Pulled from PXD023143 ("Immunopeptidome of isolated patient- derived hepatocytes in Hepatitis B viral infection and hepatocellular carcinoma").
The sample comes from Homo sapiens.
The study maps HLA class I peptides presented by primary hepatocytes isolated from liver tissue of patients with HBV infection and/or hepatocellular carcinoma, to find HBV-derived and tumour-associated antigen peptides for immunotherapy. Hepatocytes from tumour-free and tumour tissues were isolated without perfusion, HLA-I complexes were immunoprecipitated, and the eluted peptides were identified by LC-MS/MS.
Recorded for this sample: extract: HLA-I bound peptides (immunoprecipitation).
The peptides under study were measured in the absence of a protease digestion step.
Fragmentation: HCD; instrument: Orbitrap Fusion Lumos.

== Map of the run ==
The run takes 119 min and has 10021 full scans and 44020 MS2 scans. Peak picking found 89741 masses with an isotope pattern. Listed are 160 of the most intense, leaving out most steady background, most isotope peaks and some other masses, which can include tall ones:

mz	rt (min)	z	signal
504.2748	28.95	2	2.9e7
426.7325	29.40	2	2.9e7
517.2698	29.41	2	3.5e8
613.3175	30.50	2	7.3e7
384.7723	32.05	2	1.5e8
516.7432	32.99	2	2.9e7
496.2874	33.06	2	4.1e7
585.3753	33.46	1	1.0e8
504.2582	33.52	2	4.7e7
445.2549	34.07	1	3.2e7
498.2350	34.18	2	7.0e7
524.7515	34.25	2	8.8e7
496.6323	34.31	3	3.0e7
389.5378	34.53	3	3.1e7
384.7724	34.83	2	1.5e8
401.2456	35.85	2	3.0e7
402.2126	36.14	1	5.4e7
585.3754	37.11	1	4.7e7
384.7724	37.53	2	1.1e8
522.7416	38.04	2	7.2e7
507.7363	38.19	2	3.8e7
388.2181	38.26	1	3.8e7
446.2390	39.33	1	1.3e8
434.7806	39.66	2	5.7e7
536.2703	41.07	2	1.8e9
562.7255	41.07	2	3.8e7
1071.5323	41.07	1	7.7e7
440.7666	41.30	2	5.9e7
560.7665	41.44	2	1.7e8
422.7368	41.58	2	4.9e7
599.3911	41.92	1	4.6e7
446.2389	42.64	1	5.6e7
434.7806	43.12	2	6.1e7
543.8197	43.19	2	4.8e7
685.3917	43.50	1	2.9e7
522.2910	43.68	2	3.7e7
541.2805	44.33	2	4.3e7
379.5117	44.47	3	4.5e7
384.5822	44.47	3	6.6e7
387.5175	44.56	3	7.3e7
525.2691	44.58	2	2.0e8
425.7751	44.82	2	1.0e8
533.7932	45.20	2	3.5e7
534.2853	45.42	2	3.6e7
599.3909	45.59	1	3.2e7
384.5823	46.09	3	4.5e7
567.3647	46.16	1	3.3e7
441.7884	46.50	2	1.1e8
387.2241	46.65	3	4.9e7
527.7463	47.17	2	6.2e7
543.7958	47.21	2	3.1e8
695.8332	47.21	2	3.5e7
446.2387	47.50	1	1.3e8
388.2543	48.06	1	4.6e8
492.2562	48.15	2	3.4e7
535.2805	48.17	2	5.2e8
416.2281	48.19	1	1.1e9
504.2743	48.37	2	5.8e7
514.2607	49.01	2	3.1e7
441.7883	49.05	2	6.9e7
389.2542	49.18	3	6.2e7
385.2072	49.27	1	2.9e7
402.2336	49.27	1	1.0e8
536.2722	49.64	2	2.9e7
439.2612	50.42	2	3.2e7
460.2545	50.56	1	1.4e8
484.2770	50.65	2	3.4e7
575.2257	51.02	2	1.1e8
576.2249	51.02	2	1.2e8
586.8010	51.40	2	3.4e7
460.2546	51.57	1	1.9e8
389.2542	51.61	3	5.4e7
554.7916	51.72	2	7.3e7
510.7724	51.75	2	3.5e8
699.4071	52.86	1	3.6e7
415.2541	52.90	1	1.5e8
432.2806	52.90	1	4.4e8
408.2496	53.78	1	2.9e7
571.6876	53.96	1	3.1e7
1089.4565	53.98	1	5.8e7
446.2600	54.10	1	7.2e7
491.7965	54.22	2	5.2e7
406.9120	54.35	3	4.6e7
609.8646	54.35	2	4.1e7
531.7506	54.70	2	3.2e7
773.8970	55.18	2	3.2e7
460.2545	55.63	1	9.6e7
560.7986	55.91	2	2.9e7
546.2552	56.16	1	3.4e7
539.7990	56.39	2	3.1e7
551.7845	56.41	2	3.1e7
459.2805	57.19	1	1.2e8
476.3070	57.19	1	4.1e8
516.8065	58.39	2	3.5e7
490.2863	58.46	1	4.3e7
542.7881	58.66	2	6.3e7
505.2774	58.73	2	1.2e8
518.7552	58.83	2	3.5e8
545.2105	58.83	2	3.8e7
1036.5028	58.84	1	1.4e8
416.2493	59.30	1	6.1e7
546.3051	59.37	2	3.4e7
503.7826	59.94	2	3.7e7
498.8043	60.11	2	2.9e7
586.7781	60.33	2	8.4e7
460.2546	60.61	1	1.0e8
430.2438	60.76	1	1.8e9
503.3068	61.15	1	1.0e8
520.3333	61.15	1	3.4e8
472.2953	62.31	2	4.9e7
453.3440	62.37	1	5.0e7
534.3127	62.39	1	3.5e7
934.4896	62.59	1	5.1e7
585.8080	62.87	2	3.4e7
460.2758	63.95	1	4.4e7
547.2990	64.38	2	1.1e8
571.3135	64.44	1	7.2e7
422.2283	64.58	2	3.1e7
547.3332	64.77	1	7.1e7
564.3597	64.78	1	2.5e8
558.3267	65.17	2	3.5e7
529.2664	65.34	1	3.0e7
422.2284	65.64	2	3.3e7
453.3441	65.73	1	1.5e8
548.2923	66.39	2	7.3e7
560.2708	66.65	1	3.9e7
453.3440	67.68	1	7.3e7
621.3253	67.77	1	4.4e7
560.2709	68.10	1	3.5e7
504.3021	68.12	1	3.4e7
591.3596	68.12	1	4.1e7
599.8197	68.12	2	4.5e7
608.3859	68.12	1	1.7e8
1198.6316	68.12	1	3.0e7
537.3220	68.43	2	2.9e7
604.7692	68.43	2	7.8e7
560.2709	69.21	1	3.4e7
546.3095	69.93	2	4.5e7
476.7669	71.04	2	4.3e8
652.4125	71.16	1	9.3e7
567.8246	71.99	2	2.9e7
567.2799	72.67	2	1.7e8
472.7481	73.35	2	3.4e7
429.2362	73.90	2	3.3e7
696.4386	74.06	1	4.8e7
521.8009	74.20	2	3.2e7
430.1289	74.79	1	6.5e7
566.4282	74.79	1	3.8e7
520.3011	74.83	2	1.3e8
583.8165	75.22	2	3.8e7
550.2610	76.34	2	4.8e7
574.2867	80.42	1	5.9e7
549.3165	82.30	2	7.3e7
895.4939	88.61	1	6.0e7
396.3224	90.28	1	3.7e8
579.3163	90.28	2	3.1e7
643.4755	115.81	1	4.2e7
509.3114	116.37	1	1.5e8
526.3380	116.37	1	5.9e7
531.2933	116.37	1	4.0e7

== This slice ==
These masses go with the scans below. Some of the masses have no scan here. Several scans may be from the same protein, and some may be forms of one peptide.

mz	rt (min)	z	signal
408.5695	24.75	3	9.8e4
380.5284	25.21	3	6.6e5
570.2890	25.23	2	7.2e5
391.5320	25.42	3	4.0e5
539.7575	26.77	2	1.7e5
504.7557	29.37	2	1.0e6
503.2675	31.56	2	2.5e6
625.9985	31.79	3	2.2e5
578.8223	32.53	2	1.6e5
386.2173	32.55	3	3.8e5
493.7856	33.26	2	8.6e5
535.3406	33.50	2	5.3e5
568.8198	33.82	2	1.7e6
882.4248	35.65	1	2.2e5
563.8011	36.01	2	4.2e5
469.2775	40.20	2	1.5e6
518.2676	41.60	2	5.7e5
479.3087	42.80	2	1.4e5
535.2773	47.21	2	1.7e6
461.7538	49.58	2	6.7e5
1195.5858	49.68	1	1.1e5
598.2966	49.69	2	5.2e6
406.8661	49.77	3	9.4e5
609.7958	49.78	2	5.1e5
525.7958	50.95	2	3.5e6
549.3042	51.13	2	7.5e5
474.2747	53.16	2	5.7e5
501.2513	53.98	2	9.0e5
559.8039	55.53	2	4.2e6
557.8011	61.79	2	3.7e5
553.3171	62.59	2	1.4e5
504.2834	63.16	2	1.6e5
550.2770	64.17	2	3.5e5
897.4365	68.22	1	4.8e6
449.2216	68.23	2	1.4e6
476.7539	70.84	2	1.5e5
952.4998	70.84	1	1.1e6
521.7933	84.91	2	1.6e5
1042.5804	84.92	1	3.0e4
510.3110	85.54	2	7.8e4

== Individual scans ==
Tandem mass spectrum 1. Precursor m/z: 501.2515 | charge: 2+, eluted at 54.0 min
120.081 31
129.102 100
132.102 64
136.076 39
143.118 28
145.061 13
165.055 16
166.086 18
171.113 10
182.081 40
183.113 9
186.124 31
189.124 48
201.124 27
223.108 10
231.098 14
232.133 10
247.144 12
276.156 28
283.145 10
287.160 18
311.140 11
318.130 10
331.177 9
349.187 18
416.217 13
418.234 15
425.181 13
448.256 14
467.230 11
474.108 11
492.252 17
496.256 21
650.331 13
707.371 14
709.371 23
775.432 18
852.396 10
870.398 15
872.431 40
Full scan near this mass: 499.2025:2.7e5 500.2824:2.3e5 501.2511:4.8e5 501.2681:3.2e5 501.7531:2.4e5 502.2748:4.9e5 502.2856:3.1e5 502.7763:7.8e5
Possible sequences:
- GKYFTESGL, high, 99%
Annotation:
  132.102 y(1)
  189.124 y(2)
  276.156 y(3)
  186.124 b(2)
  349.187 b(3)
  496.256 b(4)
  870.398 b(8)
  171.113 y(2)-18
  331.177 b(3)-18
  852.396 b(8)-18
  318.130 TES internal
  120.081 Imm-F
  136.076 Imm-Y

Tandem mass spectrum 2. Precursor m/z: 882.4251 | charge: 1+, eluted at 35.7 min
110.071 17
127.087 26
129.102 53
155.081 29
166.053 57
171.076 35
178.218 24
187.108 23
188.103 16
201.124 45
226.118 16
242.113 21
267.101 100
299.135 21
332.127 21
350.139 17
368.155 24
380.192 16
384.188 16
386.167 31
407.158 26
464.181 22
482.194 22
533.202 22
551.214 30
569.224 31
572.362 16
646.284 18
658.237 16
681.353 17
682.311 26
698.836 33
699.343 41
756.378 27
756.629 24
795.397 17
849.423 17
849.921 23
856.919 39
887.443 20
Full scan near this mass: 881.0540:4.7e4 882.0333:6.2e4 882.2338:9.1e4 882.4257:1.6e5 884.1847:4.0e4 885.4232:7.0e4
Possible sequences:
- TVLSGGTTM(+15.99), high, 99%
Annotation:
  166.053 y(1)
  267.101 y(2)
  368.155 y(3)
  482.194 y(5)
  569.224 y(6)
  682.311 y(7)
  201.124 b(2)
  350.139 y(3)-18
  407.158 y(4)-18
  464.181 y(5)-18
  551.214 y(6)-18

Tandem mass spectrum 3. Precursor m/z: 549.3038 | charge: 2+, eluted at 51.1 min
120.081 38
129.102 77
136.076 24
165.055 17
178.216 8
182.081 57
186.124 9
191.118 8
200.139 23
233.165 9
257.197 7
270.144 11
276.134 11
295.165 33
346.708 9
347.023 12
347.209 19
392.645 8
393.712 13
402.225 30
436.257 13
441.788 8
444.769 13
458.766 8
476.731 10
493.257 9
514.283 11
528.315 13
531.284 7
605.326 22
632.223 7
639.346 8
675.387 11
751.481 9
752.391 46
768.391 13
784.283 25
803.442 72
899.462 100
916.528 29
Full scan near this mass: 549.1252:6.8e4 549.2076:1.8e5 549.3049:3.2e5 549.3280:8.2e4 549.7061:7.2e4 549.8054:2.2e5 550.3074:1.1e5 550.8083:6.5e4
Possible sequences:
- KKAEAFQLY, high, 99%
Annotation:
  182.081 y(1)
  295.165 y(2)
  257.197 b(2)
  528.315 b(5)
  675.387 b(6)
  803.442 b(7)
  402.225 b(7)^2
  916.528 b(8)
  458.766 b(8)^2
  393.712 b(7)-17^2
  120.081 Imm-F
  136.076 Imm-Y
Probably co-isolated: AKFFTESRL, 2+, precursor 549.80. Ions: b(2) 200.139, b(3) 347.209, y(5) 605.326, y(6) 752.391, y(7) 899.462

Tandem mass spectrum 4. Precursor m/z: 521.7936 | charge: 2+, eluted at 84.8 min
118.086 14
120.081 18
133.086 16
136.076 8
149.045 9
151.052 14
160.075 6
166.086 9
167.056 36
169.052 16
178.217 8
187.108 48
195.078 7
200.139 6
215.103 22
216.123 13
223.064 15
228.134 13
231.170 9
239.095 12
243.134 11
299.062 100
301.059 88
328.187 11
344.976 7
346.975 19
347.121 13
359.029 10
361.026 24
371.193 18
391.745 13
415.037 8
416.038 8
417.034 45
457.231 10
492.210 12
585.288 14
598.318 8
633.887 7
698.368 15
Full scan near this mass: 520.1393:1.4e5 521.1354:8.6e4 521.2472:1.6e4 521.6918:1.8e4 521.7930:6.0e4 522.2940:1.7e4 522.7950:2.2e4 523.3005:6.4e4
Possible sequences:
- DVIEQLNLV, high, 98%
Annotation:
  118.086 y(1)
  231.170 y(2)
  215.103 b(2)
  328.187 b(3)
  457.231 b(4)
  585.288 b(5)
  698.368 b(6)
  187.108 a(2)

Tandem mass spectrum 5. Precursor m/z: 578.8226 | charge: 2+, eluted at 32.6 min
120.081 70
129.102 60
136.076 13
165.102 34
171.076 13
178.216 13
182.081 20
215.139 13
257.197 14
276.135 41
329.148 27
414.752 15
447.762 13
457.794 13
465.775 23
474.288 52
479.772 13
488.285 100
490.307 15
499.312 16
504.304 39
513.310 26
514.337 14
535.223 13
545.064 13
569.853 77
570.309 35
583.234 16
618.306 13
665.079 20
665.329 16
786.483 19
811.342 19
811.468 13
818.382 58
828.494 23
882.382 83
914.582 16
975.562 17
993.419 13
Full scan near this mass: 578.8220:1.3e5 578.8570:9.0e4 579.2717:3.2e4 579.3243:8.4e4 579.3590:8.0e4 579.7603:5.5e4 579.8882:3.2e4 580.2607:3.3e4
Possible sequences:
- KKKISENFY, fairly high, 90%
Annotation:
  182.081 y(1)
  329.148 y(2)
  257.197 b(2)
  828.494 b(7)
  414.752 b(7)^2
  975.562 b(8)
  488.285 b(8)^2
  811.468 b(7)-17
  479.772 b(8)-17^2
  570.309 precursor-17^2
  120.081 Imm-F
  136.076 Imm-Y

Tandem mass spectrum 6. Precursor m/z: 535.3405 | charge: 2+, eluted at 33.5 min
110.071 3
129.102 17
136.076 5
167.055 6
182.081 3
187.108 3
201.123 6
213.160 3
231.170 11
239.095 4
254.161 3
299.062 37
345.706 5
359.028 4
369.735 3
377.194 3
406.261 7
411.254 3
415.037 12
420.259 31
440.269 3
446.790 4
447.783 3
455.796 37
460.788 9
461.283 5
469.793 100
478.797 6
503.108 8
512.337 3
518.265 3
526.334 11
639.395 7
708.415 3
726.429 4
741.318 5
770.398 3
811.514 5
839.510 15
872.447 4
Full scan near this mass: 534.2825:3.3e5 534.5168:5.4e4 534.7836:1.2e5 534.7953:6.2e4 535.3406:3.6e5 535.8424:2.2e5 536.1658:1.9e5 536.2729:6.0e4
Possible sequences:
- RPKEKSLVL, fairly high, 85%
- VLRGNVSLVL, very low, 10%
Different peptides fit this precursor.
Annotation (top candidate):
  231.170 y(2)
  254.161 b(2)
  639.395 b(5)
  726.429 b(6)
  839.510 b(7)
  420.259 b(7)^2
  469.793 b(8)^2
  213.160 y(2)-18
  708.415 b(6)-18
  411.254 b(7)-18^2
  460.788 b(8)-18^2
  461.283 b(8)-17^2
  811.514 a(7)
  526.334 precursor-18^2
  201.123 SL internal

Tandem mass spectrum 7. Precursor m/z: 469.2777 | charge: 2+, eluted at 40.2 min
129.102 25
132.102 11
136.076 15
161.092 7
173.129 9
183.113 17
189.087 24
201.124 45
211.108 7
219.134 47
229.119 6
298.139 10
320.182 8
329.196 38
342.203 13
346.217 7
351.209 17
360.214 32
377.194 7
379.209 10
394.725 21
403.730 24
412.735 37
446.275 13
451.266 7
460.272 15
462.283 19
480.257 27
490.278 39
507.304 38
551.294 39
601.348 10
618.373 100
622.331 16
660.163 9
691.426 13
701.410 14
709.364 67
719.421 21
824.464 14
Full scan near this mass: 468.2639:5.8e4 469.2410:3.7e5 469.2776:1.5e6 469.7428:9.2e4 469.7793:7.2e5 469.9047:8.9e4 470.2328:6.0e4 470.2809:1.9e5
Possible sequences:
- RGYLKTSL, high, 99%
Annotation:
  132.102 y(1)
  219.134 y(2)
  320.182 y(3)
  377.194 b(3)
  490.278 b(4)
  618.373 b(5)
  719.421 b(6)
  360.214 b(6)^2
  403.730 b(7)^2
  201.124 y(2)-18
  601.348 b(5)-17
  701.410 b(6)-18
  351.209 b(6)-18^2
  394.725 b(7)-18^2
  462.283 a(4)
  691.426 a(6)
  460.272 precursor-18^2
  161.092 TS-28 internal
  189.087 TS internal
  136.076 Imm-Y
Probably co-isolated: EVSAATGRF, 2+, precursor 469.24. Ions: b(2) 229.119, y(3) 379.209, y(4) 480.257, y(5) 551.294, y(6) 622.331, y(7) 709.364

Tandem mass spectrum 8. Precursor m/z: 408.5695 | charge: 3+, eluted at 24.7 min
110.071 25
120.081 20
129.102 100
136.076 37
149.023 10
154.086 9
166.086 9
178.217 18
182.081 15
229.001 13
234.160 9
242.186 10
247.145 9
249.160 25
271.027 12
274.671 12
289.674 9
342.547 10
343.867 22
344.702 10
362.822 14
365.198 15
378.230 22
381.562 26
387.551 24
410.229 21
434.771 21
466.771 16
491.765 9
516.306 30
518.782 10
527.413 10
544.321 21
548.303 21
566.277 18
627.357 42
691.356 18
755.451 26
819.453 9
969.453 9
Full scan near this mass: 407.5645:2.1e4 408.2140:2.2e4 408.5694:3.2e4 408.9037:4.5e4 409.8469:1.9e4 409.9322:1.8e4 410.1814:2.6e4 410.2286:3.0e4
Possible sequences:
- KYLKM(+15.99)QQRI, high, 99%
Annotation:
  544.321 y(4)
  691.356 y(5)
  819.453 y(6)
  410.229 y(6)^2
  466.771 y(7)^2
  548.303 y(8)^2
  627.357 y(5)-64
  755.451 y(6)-64
  378.230 y(6)-64^2
  434.771 y(7)-64^2
  516.306 y(8)-64^2
  136.076 Imm-Y

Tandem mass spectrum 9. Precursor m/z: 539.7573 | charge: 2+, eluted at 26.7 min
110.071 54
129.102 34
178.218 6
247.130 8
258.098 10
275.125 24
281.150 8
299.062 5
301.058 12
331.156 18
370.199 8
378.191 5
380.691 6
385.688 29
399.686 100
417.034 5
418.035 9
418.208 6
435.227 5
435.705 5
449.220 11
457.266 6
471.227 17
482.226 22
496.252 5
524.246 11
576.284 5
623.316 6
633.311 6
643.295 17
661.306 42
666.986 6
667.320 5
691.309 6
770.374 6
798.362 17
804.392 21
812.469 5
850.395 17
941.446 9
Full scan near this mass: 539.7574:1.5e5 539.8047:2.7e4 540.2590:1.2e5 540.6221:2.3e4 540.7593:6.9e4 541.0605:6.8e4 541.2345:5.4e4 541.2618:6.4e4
Possible sequences:
- HHIDSAHVY, high, 99%
Annotation:
  281.150 y(2)
  418.208 y(3)
  576.284 y(5)
  691.309 y(6)
  804.392 y(7)
  941.446 y(8)
  471.227 y(8)^2
  275.125 b(2)
  661.306 b(6)
  331.156 b(6)^2
  798.362 b(7)
  399.686 b(7)^2
  449.220 b(8)^2
  370.199 b(3)-18
  643.295 b(6)-18
  247.130 a(2)
  633.311 a(6)
  770.374 a(7)
  110.071 Imm-H

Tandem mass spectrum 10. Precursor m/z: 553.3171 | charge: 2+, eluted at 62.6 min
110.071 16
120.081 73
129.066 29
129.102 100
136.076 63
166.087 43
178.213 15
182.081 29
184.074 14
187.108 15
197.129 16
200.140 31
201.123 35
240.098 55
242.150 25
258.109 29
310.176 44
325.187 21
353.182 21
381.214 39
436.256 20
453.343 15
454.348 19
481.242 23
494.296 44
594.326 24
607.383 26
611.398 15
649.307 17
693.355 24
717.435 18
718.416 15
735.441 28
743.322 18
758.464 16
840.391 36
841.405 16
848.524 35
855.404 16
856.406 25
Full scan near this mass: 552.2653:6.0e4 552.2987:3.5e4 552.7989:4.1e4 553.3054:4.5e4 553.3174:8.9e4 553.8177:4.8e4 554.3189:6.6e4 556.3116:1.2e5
Possible sequences:
- EQIQILAKY, high, 99%
Annotation:
  182.081 y(1)
  310.176 y(2)
  381.214 y(3)
  494.296 y(4)
  607.383 y(5)
  735.441 y(6)
  848.524 y(7)
  258.109 b(2)
  718.416 y(6)-17
  240.098 b(2)-18
  353.182 b(3)-18
  481.242 b(4)-18
  594.326 b(5)-18
  200.140 AK internal
  242.150 QI internal
  136.076 Imm-Y

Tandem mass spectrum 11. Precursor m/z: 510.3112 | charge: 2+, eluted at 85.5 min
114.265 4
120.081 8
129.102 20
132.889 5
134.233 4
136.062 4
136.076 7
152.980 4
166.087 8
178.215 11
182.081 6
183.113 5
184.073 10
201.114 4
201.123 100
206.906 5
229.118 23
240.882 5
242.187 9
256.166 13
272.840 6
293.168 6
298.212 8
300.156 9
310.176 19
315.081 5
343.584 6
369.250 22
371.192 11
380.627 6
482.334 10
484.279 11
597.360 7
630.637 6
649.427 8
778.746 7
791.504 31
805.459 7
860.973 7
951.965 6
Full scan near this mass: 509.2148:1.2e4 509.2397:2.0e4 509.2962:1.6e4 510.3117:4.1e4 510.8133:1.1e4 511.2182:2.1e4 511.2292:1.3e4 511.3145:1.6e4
Possible sequences:
- DIAALLIKY, high, 99%
Annotation:
  182.081 y(1)
  310.176 y(2)
  649.427 y(5)
  791.504 y(7)
  229.118 b(2)
  300.156 b(3)
  371.192 b(4)
  484.279 b(5)
  597.360 b(6)
  201.123 a(2)
  242.187 IK internal
  256.166 IAA internal
  298.212 ALL internal
  369.250 IAAL internal
  136.076 Imm-Y

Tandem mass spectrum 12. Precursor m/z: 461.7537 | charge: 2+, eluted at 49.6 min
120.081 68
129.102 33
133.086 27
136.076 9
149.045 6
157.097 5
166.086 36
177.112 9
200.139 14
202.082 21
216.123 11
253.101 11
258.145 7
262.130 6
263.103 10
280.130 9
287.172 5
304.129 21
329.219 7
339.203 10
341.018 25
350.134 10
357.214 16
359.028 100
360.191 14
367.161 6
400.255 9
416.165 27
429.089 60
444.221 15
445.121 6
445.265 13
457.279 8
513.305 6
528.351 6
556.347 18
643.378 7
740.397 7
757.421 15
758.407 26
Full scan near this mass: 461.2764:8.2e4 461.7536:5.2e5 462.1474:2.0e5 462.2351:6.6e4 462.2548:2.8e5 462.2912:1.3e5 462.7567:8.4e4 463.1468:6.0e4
Possible sequences:
- AKSIGVSNF, high, 99%
Annotation:
  166.086 y(1)
  280.130 y(2)
  367.161 y(3)
  200.139 b(2)
  287.172 b(3)
  400.255 b(4)
  457.279 b(5)
  556.347 b(6)
  643.378 b(7)
  757.421 b(8)
  263.103 y(2)-17
  350.134 y(3)-17
  740.397 b(8)-17
  528.351 a(6)
  258.145 SIG internal
  329.219 KSI internal
  357.214 SIGV internal
  120.081 Imm-F

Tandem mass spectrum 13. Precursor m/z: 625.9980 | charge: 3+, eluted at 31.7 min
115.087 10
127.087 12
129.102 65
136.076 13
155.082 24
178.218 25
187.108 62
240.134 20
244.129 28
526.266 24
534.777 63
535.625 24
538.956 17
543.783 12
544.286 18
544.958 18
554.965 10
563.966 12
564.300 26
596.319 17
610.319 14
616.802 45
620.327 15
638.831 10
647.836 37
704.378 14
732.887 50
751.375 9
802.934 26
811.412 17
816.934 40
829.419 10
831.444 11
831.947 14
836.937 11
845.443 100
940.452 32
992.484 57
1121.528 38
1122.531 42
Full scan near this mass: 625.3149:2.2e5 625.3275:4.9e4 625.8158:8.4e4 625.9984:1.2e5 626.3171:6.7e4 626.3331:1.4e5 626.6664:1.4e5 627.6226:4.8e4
Possible sequences: unassigned

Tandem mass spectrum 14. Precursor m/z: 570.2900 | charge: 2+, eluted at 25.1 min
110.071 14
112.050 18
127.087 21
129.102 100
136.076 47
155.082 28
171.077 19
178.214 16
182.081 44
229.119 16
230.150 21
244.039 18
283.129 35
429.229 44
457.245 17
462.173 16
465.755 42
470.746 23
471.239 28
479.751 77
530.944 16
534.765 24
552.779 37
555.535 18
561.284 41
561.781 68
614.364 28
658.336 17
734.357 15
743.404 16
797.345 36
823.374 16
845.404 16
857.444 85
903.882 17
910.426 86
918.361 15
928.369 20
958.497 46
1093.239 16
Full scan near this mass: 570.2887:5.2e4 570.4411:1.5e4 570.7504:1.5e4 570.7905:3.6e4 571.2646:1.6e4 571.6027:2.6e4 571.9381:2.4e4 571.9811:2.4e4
Possible sequences:
- TKIRDENTY, high, 99%
Annotation:
  182.081 y(1)
  283.129 y(2)
  797.345 y(6)
  910.426 y(7)
  230.150 b(2)
  614.364 b(5)
  743.404 b(6)
  857.444 b(7)
  429.229 b(7)^2
  958.497 b(8)
  479.751 b(8)^2
  470.746 b(8)-18^2
  471.239 b(8)-17^2
  561.284 precursor-18^2
  136.076 Imm-Y

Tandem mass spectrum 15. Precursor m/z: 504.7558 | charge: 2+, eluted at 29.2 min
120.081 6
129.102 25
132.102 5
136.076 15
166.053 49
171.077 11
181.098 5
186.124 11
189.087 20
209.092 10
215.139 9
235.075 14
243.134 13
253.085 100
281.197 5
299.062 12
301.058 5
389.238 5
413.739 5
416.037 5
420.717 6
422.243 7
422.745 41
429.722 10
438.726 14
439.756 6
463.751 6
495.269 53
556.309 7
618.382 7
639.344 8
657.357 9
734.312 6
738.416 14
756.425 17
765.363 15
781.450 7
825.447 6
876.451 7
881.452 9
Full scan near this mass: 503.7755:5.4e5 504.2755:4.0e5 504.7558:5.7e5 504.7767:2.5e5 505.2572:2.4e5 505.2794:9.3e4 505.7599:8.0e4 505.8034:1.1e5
Possible sequences:
- GKLEQTVSM(+15.99), high, 99%
Annotation:
  166.053 y(1)
  253.085 y(2)
  186.124 b(2)
  556.309 b(5)
  657.357 b(6)
  756.425 b(7)
  189.087 y(2)-64
  235.075 y(2)-18
  281.197 b(3)-18
  639.344 b(6)-18
  738.416 b(7)-18
  825.447 b(8)-18
  215.139 LE-28 internal
  243.134 LE internal
Probably co-isolated: EPYTKKEL, 2+, precursor 504.27. Ions: y(1) 132.102, y(3) 389.238, y(5) 618.382, y(6) 781.450, b(7) 876.451

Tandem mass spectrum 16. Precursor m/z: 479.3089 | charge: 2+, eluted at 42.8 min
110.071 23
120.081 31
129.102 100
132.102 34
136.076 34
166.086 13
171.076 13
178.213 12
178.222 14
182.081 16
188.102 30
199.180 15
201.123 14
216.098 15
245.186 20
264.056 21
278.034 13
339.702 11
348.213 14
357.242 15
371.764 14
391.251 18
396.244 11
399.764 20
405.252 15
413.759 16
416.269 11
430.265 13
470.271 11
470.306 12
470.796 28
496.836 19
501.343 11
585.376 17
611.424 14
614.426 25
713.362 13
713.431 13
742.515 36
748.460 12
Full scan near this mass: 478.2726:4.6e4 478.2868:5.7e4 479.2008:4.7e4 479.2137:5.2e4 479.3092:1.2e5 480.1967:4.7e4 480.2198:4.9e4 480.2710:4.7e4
Possible sequences:
- NTKIKQLL, high, 98%
Annotation:
  132.102 y(1)
  245.186 y(2)
  501.343 y(4)
  614.426 y(5)
  742.515 y(6)
  371.764 y(6)^2
  216.098 b(2)
  585.376 b(5)
  713.431 b(6)
  413.759 b(7)^2
  348.213 b(6)-18^2
  405.252 b(7)-17^2
  188.102 a(2)
  470.306 precursor-18^2
  470.796 precursor-17^2

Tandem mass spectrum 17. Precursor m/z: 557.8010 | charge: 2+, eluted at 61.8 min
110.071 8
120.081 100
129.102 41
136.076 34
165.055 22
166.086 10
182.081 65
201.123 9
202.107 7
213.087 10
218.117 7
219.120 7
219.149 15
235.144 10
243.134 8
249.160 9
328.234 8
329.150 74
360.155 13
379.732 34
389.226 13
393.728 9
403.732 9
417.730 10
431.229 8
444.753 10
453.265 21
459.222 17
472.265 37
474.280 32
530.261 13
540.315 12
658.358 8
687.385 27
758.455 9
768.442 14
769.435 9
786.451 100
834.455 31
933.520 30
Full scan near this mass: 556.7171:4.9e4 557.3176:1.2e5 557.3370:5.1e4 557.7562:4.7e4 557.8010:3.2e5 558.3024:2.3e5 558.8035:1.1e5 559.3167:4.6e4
Possible sequences:
- KKAPDFVFY, high, 99%
Annotation:
  182.081 y(1)
  329.150 y(2)
  328.234 b(3)
  540.315 b(5)
  687.385 b(6)
  786.451 b(7)
  393.728 b(7)^2
  933.520 b(8)
  768.442 b(7)-18
  758.455 a(7)
  213.087 PD internal
  360.155 PDF internal
  459.222 PDFV internal
  120.081 Imm-F
  136.076 Imm-Y

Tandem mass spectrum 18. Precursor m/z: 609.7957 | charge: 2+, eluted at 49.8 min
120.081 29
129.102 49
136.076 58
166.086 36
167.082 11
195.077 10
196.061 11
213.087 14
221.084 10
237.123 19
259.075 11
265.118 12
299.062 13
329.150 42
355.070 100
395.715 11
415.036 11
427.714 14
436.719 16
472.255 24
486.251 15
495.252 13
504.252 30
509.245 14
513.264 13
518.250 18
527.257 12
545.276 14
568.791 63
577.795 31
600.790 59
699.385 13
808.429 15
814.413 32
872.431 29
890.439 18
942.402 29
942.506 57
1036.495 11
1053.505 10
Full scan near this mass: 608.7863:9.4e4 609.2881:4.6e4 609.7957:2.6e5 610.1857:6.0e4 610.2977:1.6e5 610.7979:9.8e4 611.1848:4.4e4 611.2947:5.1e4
Possible sequences:
- EM(+15.99)KDRITYF, high, 99%
Annotation:
  166.086 y(1)
  329.150 y(2)
  699.385 y(5)
  814.413 y(6)
  942.506 y(7)
  545.276 y(8)^2
  890.439 b(7)
  1053.505 b(8)
  527.257 b(8)^2
  213.087 b(2)-64
  259.075 b(2)-18
  872.431 b(7)-18
  436.719 b(7)-18^2
  518.250 b(8)-18^2
  577.795 precursor-64^2
  600.790 precursor-18^2
  237.123 TY-28 internal
  265.118 TY internal
  120.081 Imm-F
  136.076 Imm-Y

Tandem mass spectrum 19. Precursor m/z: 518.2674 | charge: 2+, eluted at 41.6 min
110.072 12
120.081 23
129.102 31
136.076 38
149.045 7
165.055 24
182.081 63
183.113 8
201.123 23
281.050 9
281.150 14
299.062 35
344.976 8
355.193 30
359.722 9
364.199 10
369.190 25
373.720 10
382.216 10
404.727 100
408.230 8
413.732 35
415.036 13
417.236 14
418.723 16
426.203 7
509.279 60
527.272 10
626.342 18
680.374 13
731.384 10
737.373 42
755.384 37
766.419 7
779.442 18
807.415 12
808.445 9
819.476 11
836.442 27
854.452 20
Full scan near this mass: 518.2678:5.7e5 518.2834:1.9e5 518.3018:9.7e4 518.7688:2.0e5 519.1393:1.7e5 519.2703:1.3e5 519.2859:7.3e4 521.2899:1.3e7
Possible sequences:
- EVKHGGFVY, fairly high, 90%
Annotation:
  182.081 y(1)
  281.150 y(2)
  807.415 y(7)
  755.384 b(7)
  854.452 b(8)
  737.373 b(7)-18
  369.190 b(7)-18^2
  836.442 b(8)-18
  418.723 b(8)-18^2
  201.123 a(2)
  110.072 Imm-H
  120.081 Imm-F
  136.076 Imm-Y

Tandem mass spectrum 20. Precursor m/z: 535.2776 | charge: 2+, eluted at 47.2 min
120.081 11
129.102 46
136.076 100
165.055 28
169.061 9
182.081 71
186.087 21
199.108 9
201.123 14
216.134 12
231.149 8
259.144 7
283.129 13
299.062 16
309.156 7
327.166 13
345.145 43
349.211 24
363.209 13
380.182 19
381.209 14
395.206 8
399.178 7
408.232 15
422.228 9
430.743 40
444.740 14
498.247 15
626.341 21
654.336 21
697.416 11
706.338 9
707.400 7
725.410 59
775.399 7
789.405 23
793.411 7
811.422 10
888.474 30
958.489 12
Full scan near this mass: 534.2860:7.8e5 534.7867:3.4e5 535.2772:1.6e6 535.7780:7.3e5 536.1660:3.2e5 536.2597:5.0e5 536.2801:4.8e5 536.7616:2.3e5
Possible sequences:
- VKHGGFVYY, fairly high, 90%
Annotation:
  182.081 y(1)
  345.145 y(2)
  626.341 b(6)
  725.410 b(7)
  363.209 b(7)^2
  888.474 b(8)
  444.740 b(8)^2
  707.400 b(7)-18
  697.416 a(7)
  399.178 HGGF internal
  120.081 Imm-F
  136.076 Imm-Y

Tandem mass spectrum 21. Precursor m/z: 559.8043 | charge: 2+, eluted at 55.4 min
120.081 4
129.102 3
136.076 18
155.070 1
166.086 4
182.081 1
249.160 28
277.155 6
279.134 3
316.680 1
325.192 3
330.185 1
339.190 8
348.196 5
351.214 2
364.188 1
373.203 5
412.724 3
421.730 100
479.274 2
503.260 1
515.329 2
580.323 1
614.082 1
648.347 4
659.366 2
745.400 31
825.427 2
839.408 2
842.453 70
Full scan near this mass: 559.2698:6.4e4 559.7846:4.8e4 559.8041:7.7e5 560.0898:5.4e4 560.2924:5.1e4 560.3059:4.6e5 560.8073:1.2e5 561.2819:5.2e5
Possible sequences:
- LYPPRQPTF, high, 99%
Annotation:
  166.086 y(1)
  364.188 y(3)
  648.347 y(5)
  745.400 y(6)
  373.203 y(6)^2
  842.453 y(7)
  421.730 y(7)^2
  503.260 y(8)^2
  277.155 b(2)
  825.427 y(7)-17
  412.724 y(7)-18^2
  249.160 a(2)
  351.214 PPR internal
  479.274 PPRQ internal
  580.323 PRQPT internal
  120.081 Imm-F
  136.076 Imm-Y

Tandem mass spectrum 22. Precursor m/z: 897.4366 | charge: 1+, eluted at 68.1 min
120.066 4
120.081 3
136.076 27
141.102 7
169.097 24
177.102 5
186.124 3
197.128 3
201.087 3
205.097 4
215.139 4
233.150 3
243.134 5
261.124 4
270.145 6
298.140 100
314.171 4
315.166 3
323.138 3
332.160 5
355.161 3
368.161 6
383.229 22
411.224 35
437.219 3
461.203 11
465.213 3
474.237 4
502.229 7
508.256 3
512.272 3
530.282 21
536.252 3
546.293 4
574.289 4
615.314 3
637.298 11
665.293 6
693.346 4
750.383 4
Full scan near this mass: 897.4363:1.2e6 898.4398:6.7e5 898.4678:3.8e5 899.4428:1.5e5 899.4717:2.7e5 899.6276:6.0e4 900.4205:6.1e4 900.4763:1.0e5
Possible sequences:
- GFYPAEIT, high, 99%
Annotation:
  120.066 y(1)
  233.150 y(2)
  530.282 y(5)
  693.346 y(6)
  205.097 b(2)
  368.161 b(3)
  465.213 b(4)
  536.252 b(5)
  665.293 b(6)
  215.139 y(2)-18
  512.272 y(5)-18
  177.102 a(2)
  437.219 a(4)
  508.256 a(5)
  637.298 a(6)
  298.140 PAE internal
  314.171 AEI internal
  332.160 YPA internal
  411.224 PAEI internal
  461.203 YPAE internal
  120.081 Imm-F
  136.076 Imm-Y

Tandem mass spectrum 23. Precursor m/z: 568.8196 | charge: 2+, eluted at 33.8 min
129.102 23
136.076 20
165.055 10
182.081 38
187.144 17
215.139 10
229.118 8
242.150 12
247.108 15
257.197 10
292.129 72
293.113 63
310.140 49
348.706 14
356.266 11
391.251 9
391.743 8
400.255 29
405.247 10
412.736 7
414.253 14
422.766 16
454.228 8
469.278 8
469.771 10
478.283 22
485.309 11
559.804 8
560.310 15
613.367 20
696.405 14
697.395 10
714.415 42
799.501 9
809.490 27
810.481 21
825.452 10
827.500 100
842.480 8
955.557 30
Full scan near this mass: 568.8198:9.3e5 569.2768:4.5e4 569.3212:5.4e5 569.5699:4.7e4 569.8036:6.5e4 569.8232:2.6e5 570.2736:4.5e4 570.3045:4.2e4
Possible sequences:
- KKVEQTIQY, high, 99%
Annotation:
  182.081 y(1)
  310.140 y(2)
  257.197 b(2)
  356.266 b(3)
  485.309 b(4)
  613.367 b(5)
  714.415 b(6)
  827.500 b(7)
  414.253 b(7)^2
  955.557 b(8)
  478.283 b(8)^2
  292.129 y(2)-18
  293.113 y(2)-17
  696.405 b(6)-18
  697.395 b(6)-17
  348.706 b(6)-18^2
  809.490 b(7)-18
  405.247 b(7)-18^2
  469.278 b(8)-18^2
  469.771 b(8)-17^2
  799.501 a(7)
  560.310 precursor-17^2
  187.144 TI-28 internal
  215.139 TI internal
  229.118 VE internal
  242.150 IQ internal
  136.076 Imm-Y

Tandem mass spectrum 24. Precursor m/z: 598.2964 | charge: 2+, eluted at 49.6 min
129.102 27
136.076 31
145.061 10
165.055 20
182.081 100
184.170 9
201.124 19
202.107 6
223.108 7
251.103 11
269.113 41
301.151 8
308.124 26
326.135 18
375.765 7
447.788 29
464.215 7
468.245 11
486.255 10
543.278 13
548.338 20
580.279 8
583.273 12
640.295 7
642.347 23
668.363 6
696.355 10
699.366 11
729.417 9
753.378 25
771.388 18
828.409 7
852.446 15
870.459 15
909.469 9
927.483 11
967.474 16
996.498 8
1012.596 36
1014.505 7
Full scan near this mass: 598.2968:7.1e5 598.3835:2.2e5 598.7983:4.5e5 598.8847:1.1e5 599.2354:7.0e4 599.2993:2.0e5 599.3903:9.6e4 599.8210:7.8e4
Possible sequences:
- EVKEDIGVGSY, high, 99%
Annotation:
  182.081 y(1)
  269.113 y(2)
  326.135 y(3)
  967.474 y(9)
  486.255 b(4)
  771.388 b(7)
  870.459 b(8)
  927.483 b(9)
  1014.505 b(10)
  251.103 y(2)-18
  308.124 y(3)-18
  464.215 y(5)-18
  468.245 b(4)-18
  583.273 b(5)-18
  696.355 b(6)-18
  753.378 b(7)-18
  852.446 b(8)-18
  909.469 b(9)-18
  996.498 b(10)-18
  201.124 a(2)
  145.061 GS internal
  301.151 GVGS internal
  136.076 Imm-Y

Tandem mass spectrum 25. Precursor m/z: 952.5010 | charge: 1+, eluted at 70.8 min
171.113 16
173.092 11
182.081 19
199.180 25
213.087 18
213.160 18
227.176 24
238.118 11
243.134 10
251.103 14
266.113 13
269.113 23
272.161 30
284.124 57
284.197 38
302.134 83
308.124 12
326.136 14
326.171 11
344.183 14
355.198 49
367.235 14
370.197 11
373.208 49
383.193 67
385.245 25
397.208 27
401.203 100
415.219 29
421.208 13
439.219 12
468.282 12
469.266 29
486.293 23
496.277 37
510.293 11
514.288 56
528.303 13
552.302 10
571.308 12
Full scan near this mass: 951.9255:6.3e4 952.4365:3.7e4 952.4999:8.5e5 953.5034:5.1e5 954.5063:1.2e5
Possible sequences:
- ETAVLLGSY, high, 99%
Annotation:
  182.081 y(1)
  269.113 y(2)
  326.136 y(3)
  439.219 y(4)
  552.302 y(5)
  302.134 b(3)
  401.203 b(4)
  514.288 b(5)
  251.103 y(2)-18
  308.124 y(3)-18
  421.208 y(4)-18
  383.193 b(4)-18
  496.277 b(5)-18
  373.208 a(4)
  486.293 a(5)
  171.113 AV internal
  173.092 TA internal
  199.180 LL-28 internal
  213.160 VL internal
  227.176 LL internal
  272.161 TAV internal
  284.197 AVL internal
  385.245 TAVL internal

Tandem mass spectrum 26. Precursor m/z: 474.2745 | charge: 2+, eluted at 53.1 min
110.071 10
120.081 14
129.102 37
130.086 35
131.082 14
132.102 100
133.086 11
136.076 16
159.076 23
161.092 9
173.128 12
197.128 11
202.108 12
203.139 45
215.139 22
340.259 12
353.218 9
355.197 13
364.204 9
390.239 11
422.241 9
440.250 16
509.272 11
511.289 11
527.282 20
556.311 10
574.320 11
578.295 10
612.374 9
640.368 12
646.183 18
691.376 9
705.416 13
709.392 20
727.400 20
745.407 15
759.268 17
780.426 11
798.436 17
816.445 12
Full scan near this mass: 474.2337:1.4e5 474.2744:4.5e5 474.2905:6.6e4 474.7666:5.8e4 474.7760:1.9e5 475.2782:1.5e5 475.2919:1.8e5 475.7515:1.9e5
Possible sequences:
- ELKSSISAL, fairly high, 90%
Annotation:
  132.102 y(1)
  203.139 y(2)
  705.416 y(7)
  745.407 b(7)
  816.445 b(8)
  353.218 b(3)-18
  440.250 b(4)-18
  527.282 b(5)-18
  640.368 b(6)-18
  727.400 b(7)-18
  364.204 b(7)-18^2
  798.436 b(8)-18
  215.139 a(2)
  131.082 SA-28 internal
  159.076 SA internal

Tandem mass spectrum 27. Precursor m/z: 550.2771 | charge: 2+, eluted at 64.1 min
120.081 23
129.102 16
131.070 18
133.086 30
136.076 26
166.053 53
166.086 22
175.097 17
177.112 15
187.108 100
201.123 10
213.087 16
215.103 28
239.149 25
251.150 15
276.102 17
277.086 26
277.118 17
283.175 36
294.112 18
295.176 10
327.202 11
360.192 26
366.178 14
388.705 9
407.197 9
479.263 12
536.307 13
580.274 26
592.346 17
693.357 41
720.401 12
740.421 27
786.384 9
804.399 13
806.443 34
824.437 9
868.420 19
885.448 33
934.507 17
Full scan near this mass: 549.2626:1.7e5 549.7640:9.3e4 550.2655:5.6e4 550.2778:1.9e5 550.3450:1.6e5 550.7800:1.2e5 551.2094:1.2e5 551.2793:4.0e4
Possible sequences:
- DVVEHLLQM(+15.99), high, 99%
Annotation:
  166.053 y(1)
  294.112 y(2)
  407.197 y(3)
  786.384 y(6)
  885.448 y(7)
  215.103 b(2)
  580.274 b(5)
  693.357 b(6)
  806.443 b(7)
  934.507 b(8)
  276.102 y(2)-18
  277.086 y(2)-17
  868.420 y(7)-17
  187.108 a(2)
  251.150 HL internal
  366.178 VEH internal
  479.263 VEHL internal

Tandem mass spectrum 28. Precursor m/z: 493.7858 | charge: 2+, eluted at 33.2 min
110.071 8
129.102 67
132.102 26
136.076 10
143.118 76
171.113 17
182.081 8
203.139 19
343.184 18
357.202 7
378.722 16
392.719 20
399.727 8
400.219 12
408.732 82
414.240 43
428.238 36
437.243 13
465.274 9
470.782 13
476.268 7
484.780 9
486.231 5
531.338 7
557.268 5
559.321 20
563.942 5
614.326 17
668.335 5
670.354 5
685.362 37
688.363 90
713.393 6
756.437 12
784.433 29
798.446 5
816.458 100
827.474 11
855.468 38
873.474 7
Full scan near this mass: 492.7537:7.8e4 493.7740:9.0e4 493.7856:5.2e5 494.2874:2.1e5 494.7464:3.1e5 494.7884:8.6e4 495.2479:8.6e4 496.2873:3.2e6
Possible sequences:
- GLKEREAAL, high, 99%
Annotation:
  132.102 y(1)
  203.139 y(2)
  559.321 y(5)
  688.363 y(6)
  816.458 y(7)
  408.732 y(7)^2
  465.274 y(8)^2
  171.113 b(2)
  713.393 b(6)
  357.202 b(6)^2
  784.433 b(7)
  392.719 b(7)^2
  855.468 b(8)
  428.238 b(8)^2
  670.354 y(6)-18
  798.446 y(7)-18
  399.727 y(7)-18^2
  400.219 y(7)-17^2
  143.118 a(2)
  756.437 a(7)
  827.474 a(8)
  484.780 precursor-18^2
  486.231 EREA internal

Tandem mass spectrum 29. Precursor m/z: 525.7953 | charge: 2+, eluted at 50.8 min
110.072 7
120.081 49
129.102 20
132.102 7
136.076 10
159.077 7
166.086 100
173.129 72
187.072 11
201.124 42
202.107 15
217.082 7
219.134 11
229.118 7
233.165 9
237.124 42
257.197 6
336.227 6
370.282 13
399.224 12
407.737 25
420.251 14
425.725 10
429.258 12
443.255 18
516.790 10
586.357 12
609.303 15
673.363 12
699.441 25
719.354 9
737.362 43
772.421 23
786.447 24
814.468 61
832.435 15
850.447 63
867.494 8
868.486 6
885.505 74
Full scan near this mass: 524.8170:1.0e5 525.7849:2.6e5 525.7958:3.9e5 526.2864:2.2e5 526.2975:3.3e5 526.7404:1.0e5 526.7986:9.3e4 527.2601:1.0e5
Possible sequences:
- KKISELDAF, high, 99%
Annotation:
  166.086 y(1)
  237.124 y(2)
  257.197 b(2)
  370.282 b(3)
  586.357 b(5)
  699.441 b(6)
  814.468 b(7)
  407.737 b(7)^2
  885.505 b(8)
  443.255 b(8)^2
  399.224 b(7)-17^2
  867.494 b(8)-18
  868.486 b(8)-17
  516.790 precursor-18^2
  159.077 DA-28 internal
  173.129 IS-28 internal
  187.072 DA internal
  201.124 IS internal
  217.082 SE internal
  229.118 LD internal
  120.081 Imm-F

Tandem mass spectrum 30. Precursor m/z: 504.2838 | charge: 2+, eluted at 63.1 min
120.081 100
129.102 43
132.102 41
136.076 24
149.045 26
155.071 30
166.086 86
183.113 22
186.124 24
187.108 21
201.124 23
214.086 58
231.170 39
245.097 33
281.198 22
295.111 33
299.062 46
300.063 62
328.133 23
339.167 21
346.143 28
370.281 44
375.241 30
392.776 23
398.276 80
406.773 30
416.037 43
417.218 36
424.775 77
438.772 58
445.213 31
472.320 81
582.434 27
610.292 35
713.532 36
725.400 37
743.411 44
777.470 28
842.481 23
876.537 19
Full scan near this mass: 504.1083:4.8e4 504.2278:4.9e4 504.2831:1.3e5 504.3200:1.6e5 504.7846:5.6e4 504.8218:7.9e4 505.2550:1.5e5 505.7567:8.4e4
Possible sequences:
- GKLVPM(+15.99)TVF, high, 99%
Annotation:
  166.086 y(1)
  610.292 y(5)
  186.124 b(2)
  398.276 b(4)
  743.411 b(7)
  842.481 b(8)
  281.198 b(3)-18
  725.400 b(7)-18
  370.281 a(4)
  328.133 PM(+15.99)T-18 internal
  346.143 PM(+15.99)T internal
  445.213 VPM(+15.99)T internal
  120.081 Imm-F

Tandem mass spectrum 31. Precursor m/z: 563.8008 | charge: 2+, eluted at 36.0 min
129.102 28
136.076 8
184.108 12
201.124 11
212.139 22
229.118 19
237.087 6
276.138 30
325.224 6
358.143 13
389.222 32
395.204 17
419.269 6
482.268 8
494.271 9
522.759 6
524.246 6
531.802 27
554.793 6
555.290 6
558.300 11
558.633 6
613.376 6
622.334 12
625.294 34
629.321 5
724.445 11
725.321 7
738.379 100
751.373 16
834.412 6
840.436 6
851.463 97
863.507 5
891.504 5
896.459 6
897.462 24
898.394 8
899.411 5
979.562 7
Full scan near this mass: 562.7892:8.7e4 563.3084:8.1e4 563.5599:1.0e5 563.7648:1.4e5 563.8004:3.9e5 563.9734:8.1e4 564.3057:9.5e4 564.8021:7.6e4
Possible sequences:
- M(+15.99)KILTERGY, high, 99%
Annotation:
  395.204 y(3)
  524.246 y(4)
  625.294 y(5)
  738.379 y(6)
  851.463 y(7)
  979.562 y(8)
  276.138 b(2)
  389.222 b(3)
  212.139 b(2)-64
  325.224 b(3)-64
  531.802 precursor-64^2
  554.793 precursor-18^2
  555.290 precursor-17^2
  136.076 Imm-Y

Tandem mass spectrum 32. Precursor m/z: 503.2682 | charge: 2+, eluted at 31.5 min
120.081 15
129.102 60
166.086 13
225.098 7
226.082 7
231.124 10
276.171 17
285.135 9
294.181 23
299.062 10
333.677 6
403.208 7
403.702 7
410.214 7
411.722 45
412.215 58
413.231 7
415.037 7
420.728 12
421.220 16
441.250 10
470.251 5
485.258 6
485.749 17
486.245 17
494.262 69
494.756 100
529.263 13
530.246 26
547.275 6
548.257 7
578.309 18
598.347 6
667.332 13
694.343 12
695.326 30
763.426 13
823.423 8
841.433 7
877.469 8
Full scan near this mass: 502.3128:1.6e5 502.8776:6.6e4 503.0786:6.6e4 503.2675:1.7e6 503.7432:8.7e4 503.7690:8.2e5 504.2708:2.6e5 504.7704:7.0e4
Possible sequences:
- QNGKHFKF, high, 99%
Annotation:
  166.086 y(1)
  294.181 y(2)
  441.250 y(3)
  578.309 y(4)
  763.426 y(6)
  877.469 y(7)
  420.728 b(7)^2
  276.171 y(2)-18
  225.098 b(2)-18
  226.082 b(2)-17
  410.214 b(4)-18
  547.275 b(5)-18
  548.257 b(5)-17
  694.343 b(6)-18
  695.326 b(6)-17
  823.423 b(7)-17
  411.722 b(7)-18^2
  412.215 b(7)-17^2
  494.262 precursor-18^2
  494.756 precursor-17^2
  285.135 HF internal
  413.231 KHF internal
  470.251 GKHF internal
  120.081 Imm-F

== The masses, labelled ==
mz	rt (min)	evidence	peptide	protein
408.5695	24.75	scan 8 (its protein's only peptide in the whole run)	KYLKM(+15.99)QQRI	RDH5 (rests on one peptide)
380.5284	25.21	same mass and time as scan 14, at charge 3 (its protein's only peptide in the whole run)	TKIRDENTY	TMEM106A (rests on one peptide)
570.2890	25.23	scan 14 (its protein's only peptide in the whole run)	TKIRDENTY	TMEM106A (rests on one peptide)
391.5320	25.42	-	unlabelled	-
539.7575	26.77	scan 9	HHIDSAHVY	AKR1C2
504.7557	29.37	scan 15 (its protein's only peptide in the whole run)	GKLEQTVSM(+15.99)	THAP4 (rests on one peptide)
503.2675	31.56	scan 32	QNGKHFKF	FABP1
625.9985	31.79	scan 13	unlabelled	-
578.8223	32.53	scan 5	KKKISENFY	DOCK7 (or a close relative)
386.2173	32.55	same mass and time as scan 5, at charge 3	KKKISENFY	DOCK7 (or a close relative)
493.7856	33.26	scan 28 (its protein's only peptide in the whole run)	GLKEREAAL	ZNF609 (rests on one peptide)
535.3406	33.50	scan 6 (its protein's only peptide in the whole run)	RPKEKSLVL	IRF7 (rests on one peptide)
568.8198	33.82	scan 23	KKVEQTIQY	GCC2
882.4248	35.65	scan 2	TVLSGGTTM(+15.99)	ACTB (or a close relative)
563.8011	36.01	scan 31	M(+15.99)KILTERGY	ACTB (or a close relative)
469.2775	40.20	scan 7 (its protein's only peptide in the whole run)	RGYLKTSL	DYSF (rests on one peptide)
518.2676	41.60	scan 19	EVKHGGFVY	PREPL
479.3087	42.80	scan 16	NTKIKQLL	GCC2
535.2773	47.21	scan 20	VKHGGFVYY	PREPL
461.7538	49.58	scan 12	AKSIGVSNF	AKR1C2 (or a close relative)
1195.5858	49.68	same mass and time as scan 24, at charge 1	EVKEDIGVGSY	RPS6KA3
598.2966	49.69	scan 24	EVKEDIGVGSY	RPS6KA3
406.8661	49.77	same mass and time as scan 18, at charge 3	EM(+15.99)KDRITYF	DOCK7
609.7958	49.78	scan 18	EM(+15.99)KDRITYF	DOCK7
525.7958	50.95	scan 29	KKISELDAF	PSME1
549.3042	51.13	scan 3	KKAEAFQLY	FLOT1
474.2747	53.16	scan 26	ELKSSISAL	DOCK7
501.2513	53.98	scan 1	GKYFTESGL	DOCK7
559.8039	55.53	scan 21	LYPPRQPTF	SIGLEC1
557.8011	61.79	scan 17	KKAPDFVFY	EZR (or a close relative)
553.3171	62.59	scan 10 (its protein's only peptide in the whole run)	EQIQILAKY	BACH1 (rests on one peptide)
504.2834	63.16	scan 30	GKLVPM(+15.99)TVF	PREPL
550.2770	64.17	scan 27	DVVEHLLQM(+15.99)	TNKS
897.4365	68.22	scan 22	GFYPAEIT	HLA-A (or a close relative)
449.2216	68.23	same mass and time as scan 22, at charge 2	GFYPAEIT	HLA-A (or a close relative)
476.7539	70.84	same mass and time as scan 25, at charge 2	ETAVLLGSY	EZR
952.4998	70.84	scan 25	ETAVLLGSY	EZR
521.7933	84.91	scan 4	DVIEQLNLV	PSME1
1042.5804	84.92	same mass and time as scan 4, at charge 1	DVIEQLNLV	PSME1
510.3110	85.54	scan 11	DIAALLIKY	TNKS

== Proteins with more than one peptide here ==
- Scans 1, 5, 18 and 26: 4 peptides of Dedicator of cytokinesis protein 7 (DOCK7, Q96N67). These scans cover residues 293-301, 769-777, 1766-1774 and 1924-1932 of its 2140 residues. 1 of the peptides could also come from a close relative.
- Scans 2 and 31: 2 peptides of Actin, cytoplasmic 1 (ACTB, P60709). These scans cover residues 190-198 and 297-305 of its 375 residues. Each could also come from a close relative.
- Scans 4 and 29: 2 peptides of Proteasome activator complex subunit 1 (PSME1, Q06323). These scans cover residues 35-43 and 123-131 of its 249 residues.
- Scans 9 and 12: 2 peptides of Aldo-keto reductase family 1 member C2 (AKR1C2, P52895). These scans cover residues 47-55 and 160-168 of its 323 residues. 1 of the peptides could also come from a close relative.
- Scans 11 and 27: 2 peptides of Poly [ADP-ribose] polymerase tankyrase-1 (TNKS, O95271). These scans cover residues 230-238 and 884-892 of its 1327 residues.
- Scans 16 and 23: 2 peptides of GRIP and coiled-coil domain-containing protein 2 (GCC2, Q8IWJ2). These scans cover residues 629-637 and 1218-1225 of its 1684 residues.
- Scans 17 and 25: 2 peptides of Ezrin (EZR, P15311). These scans cover residues 120-128 and 262-270 of its 586 residues. 1 of the peptides could also come from a close relative.
- Scans 19, 20 and 30: 3 peptides of Prolyl endopeptidase-like (PREPL, Q4J6C6). These scans cover residues 114-123 and 453-461 of its 727 residues.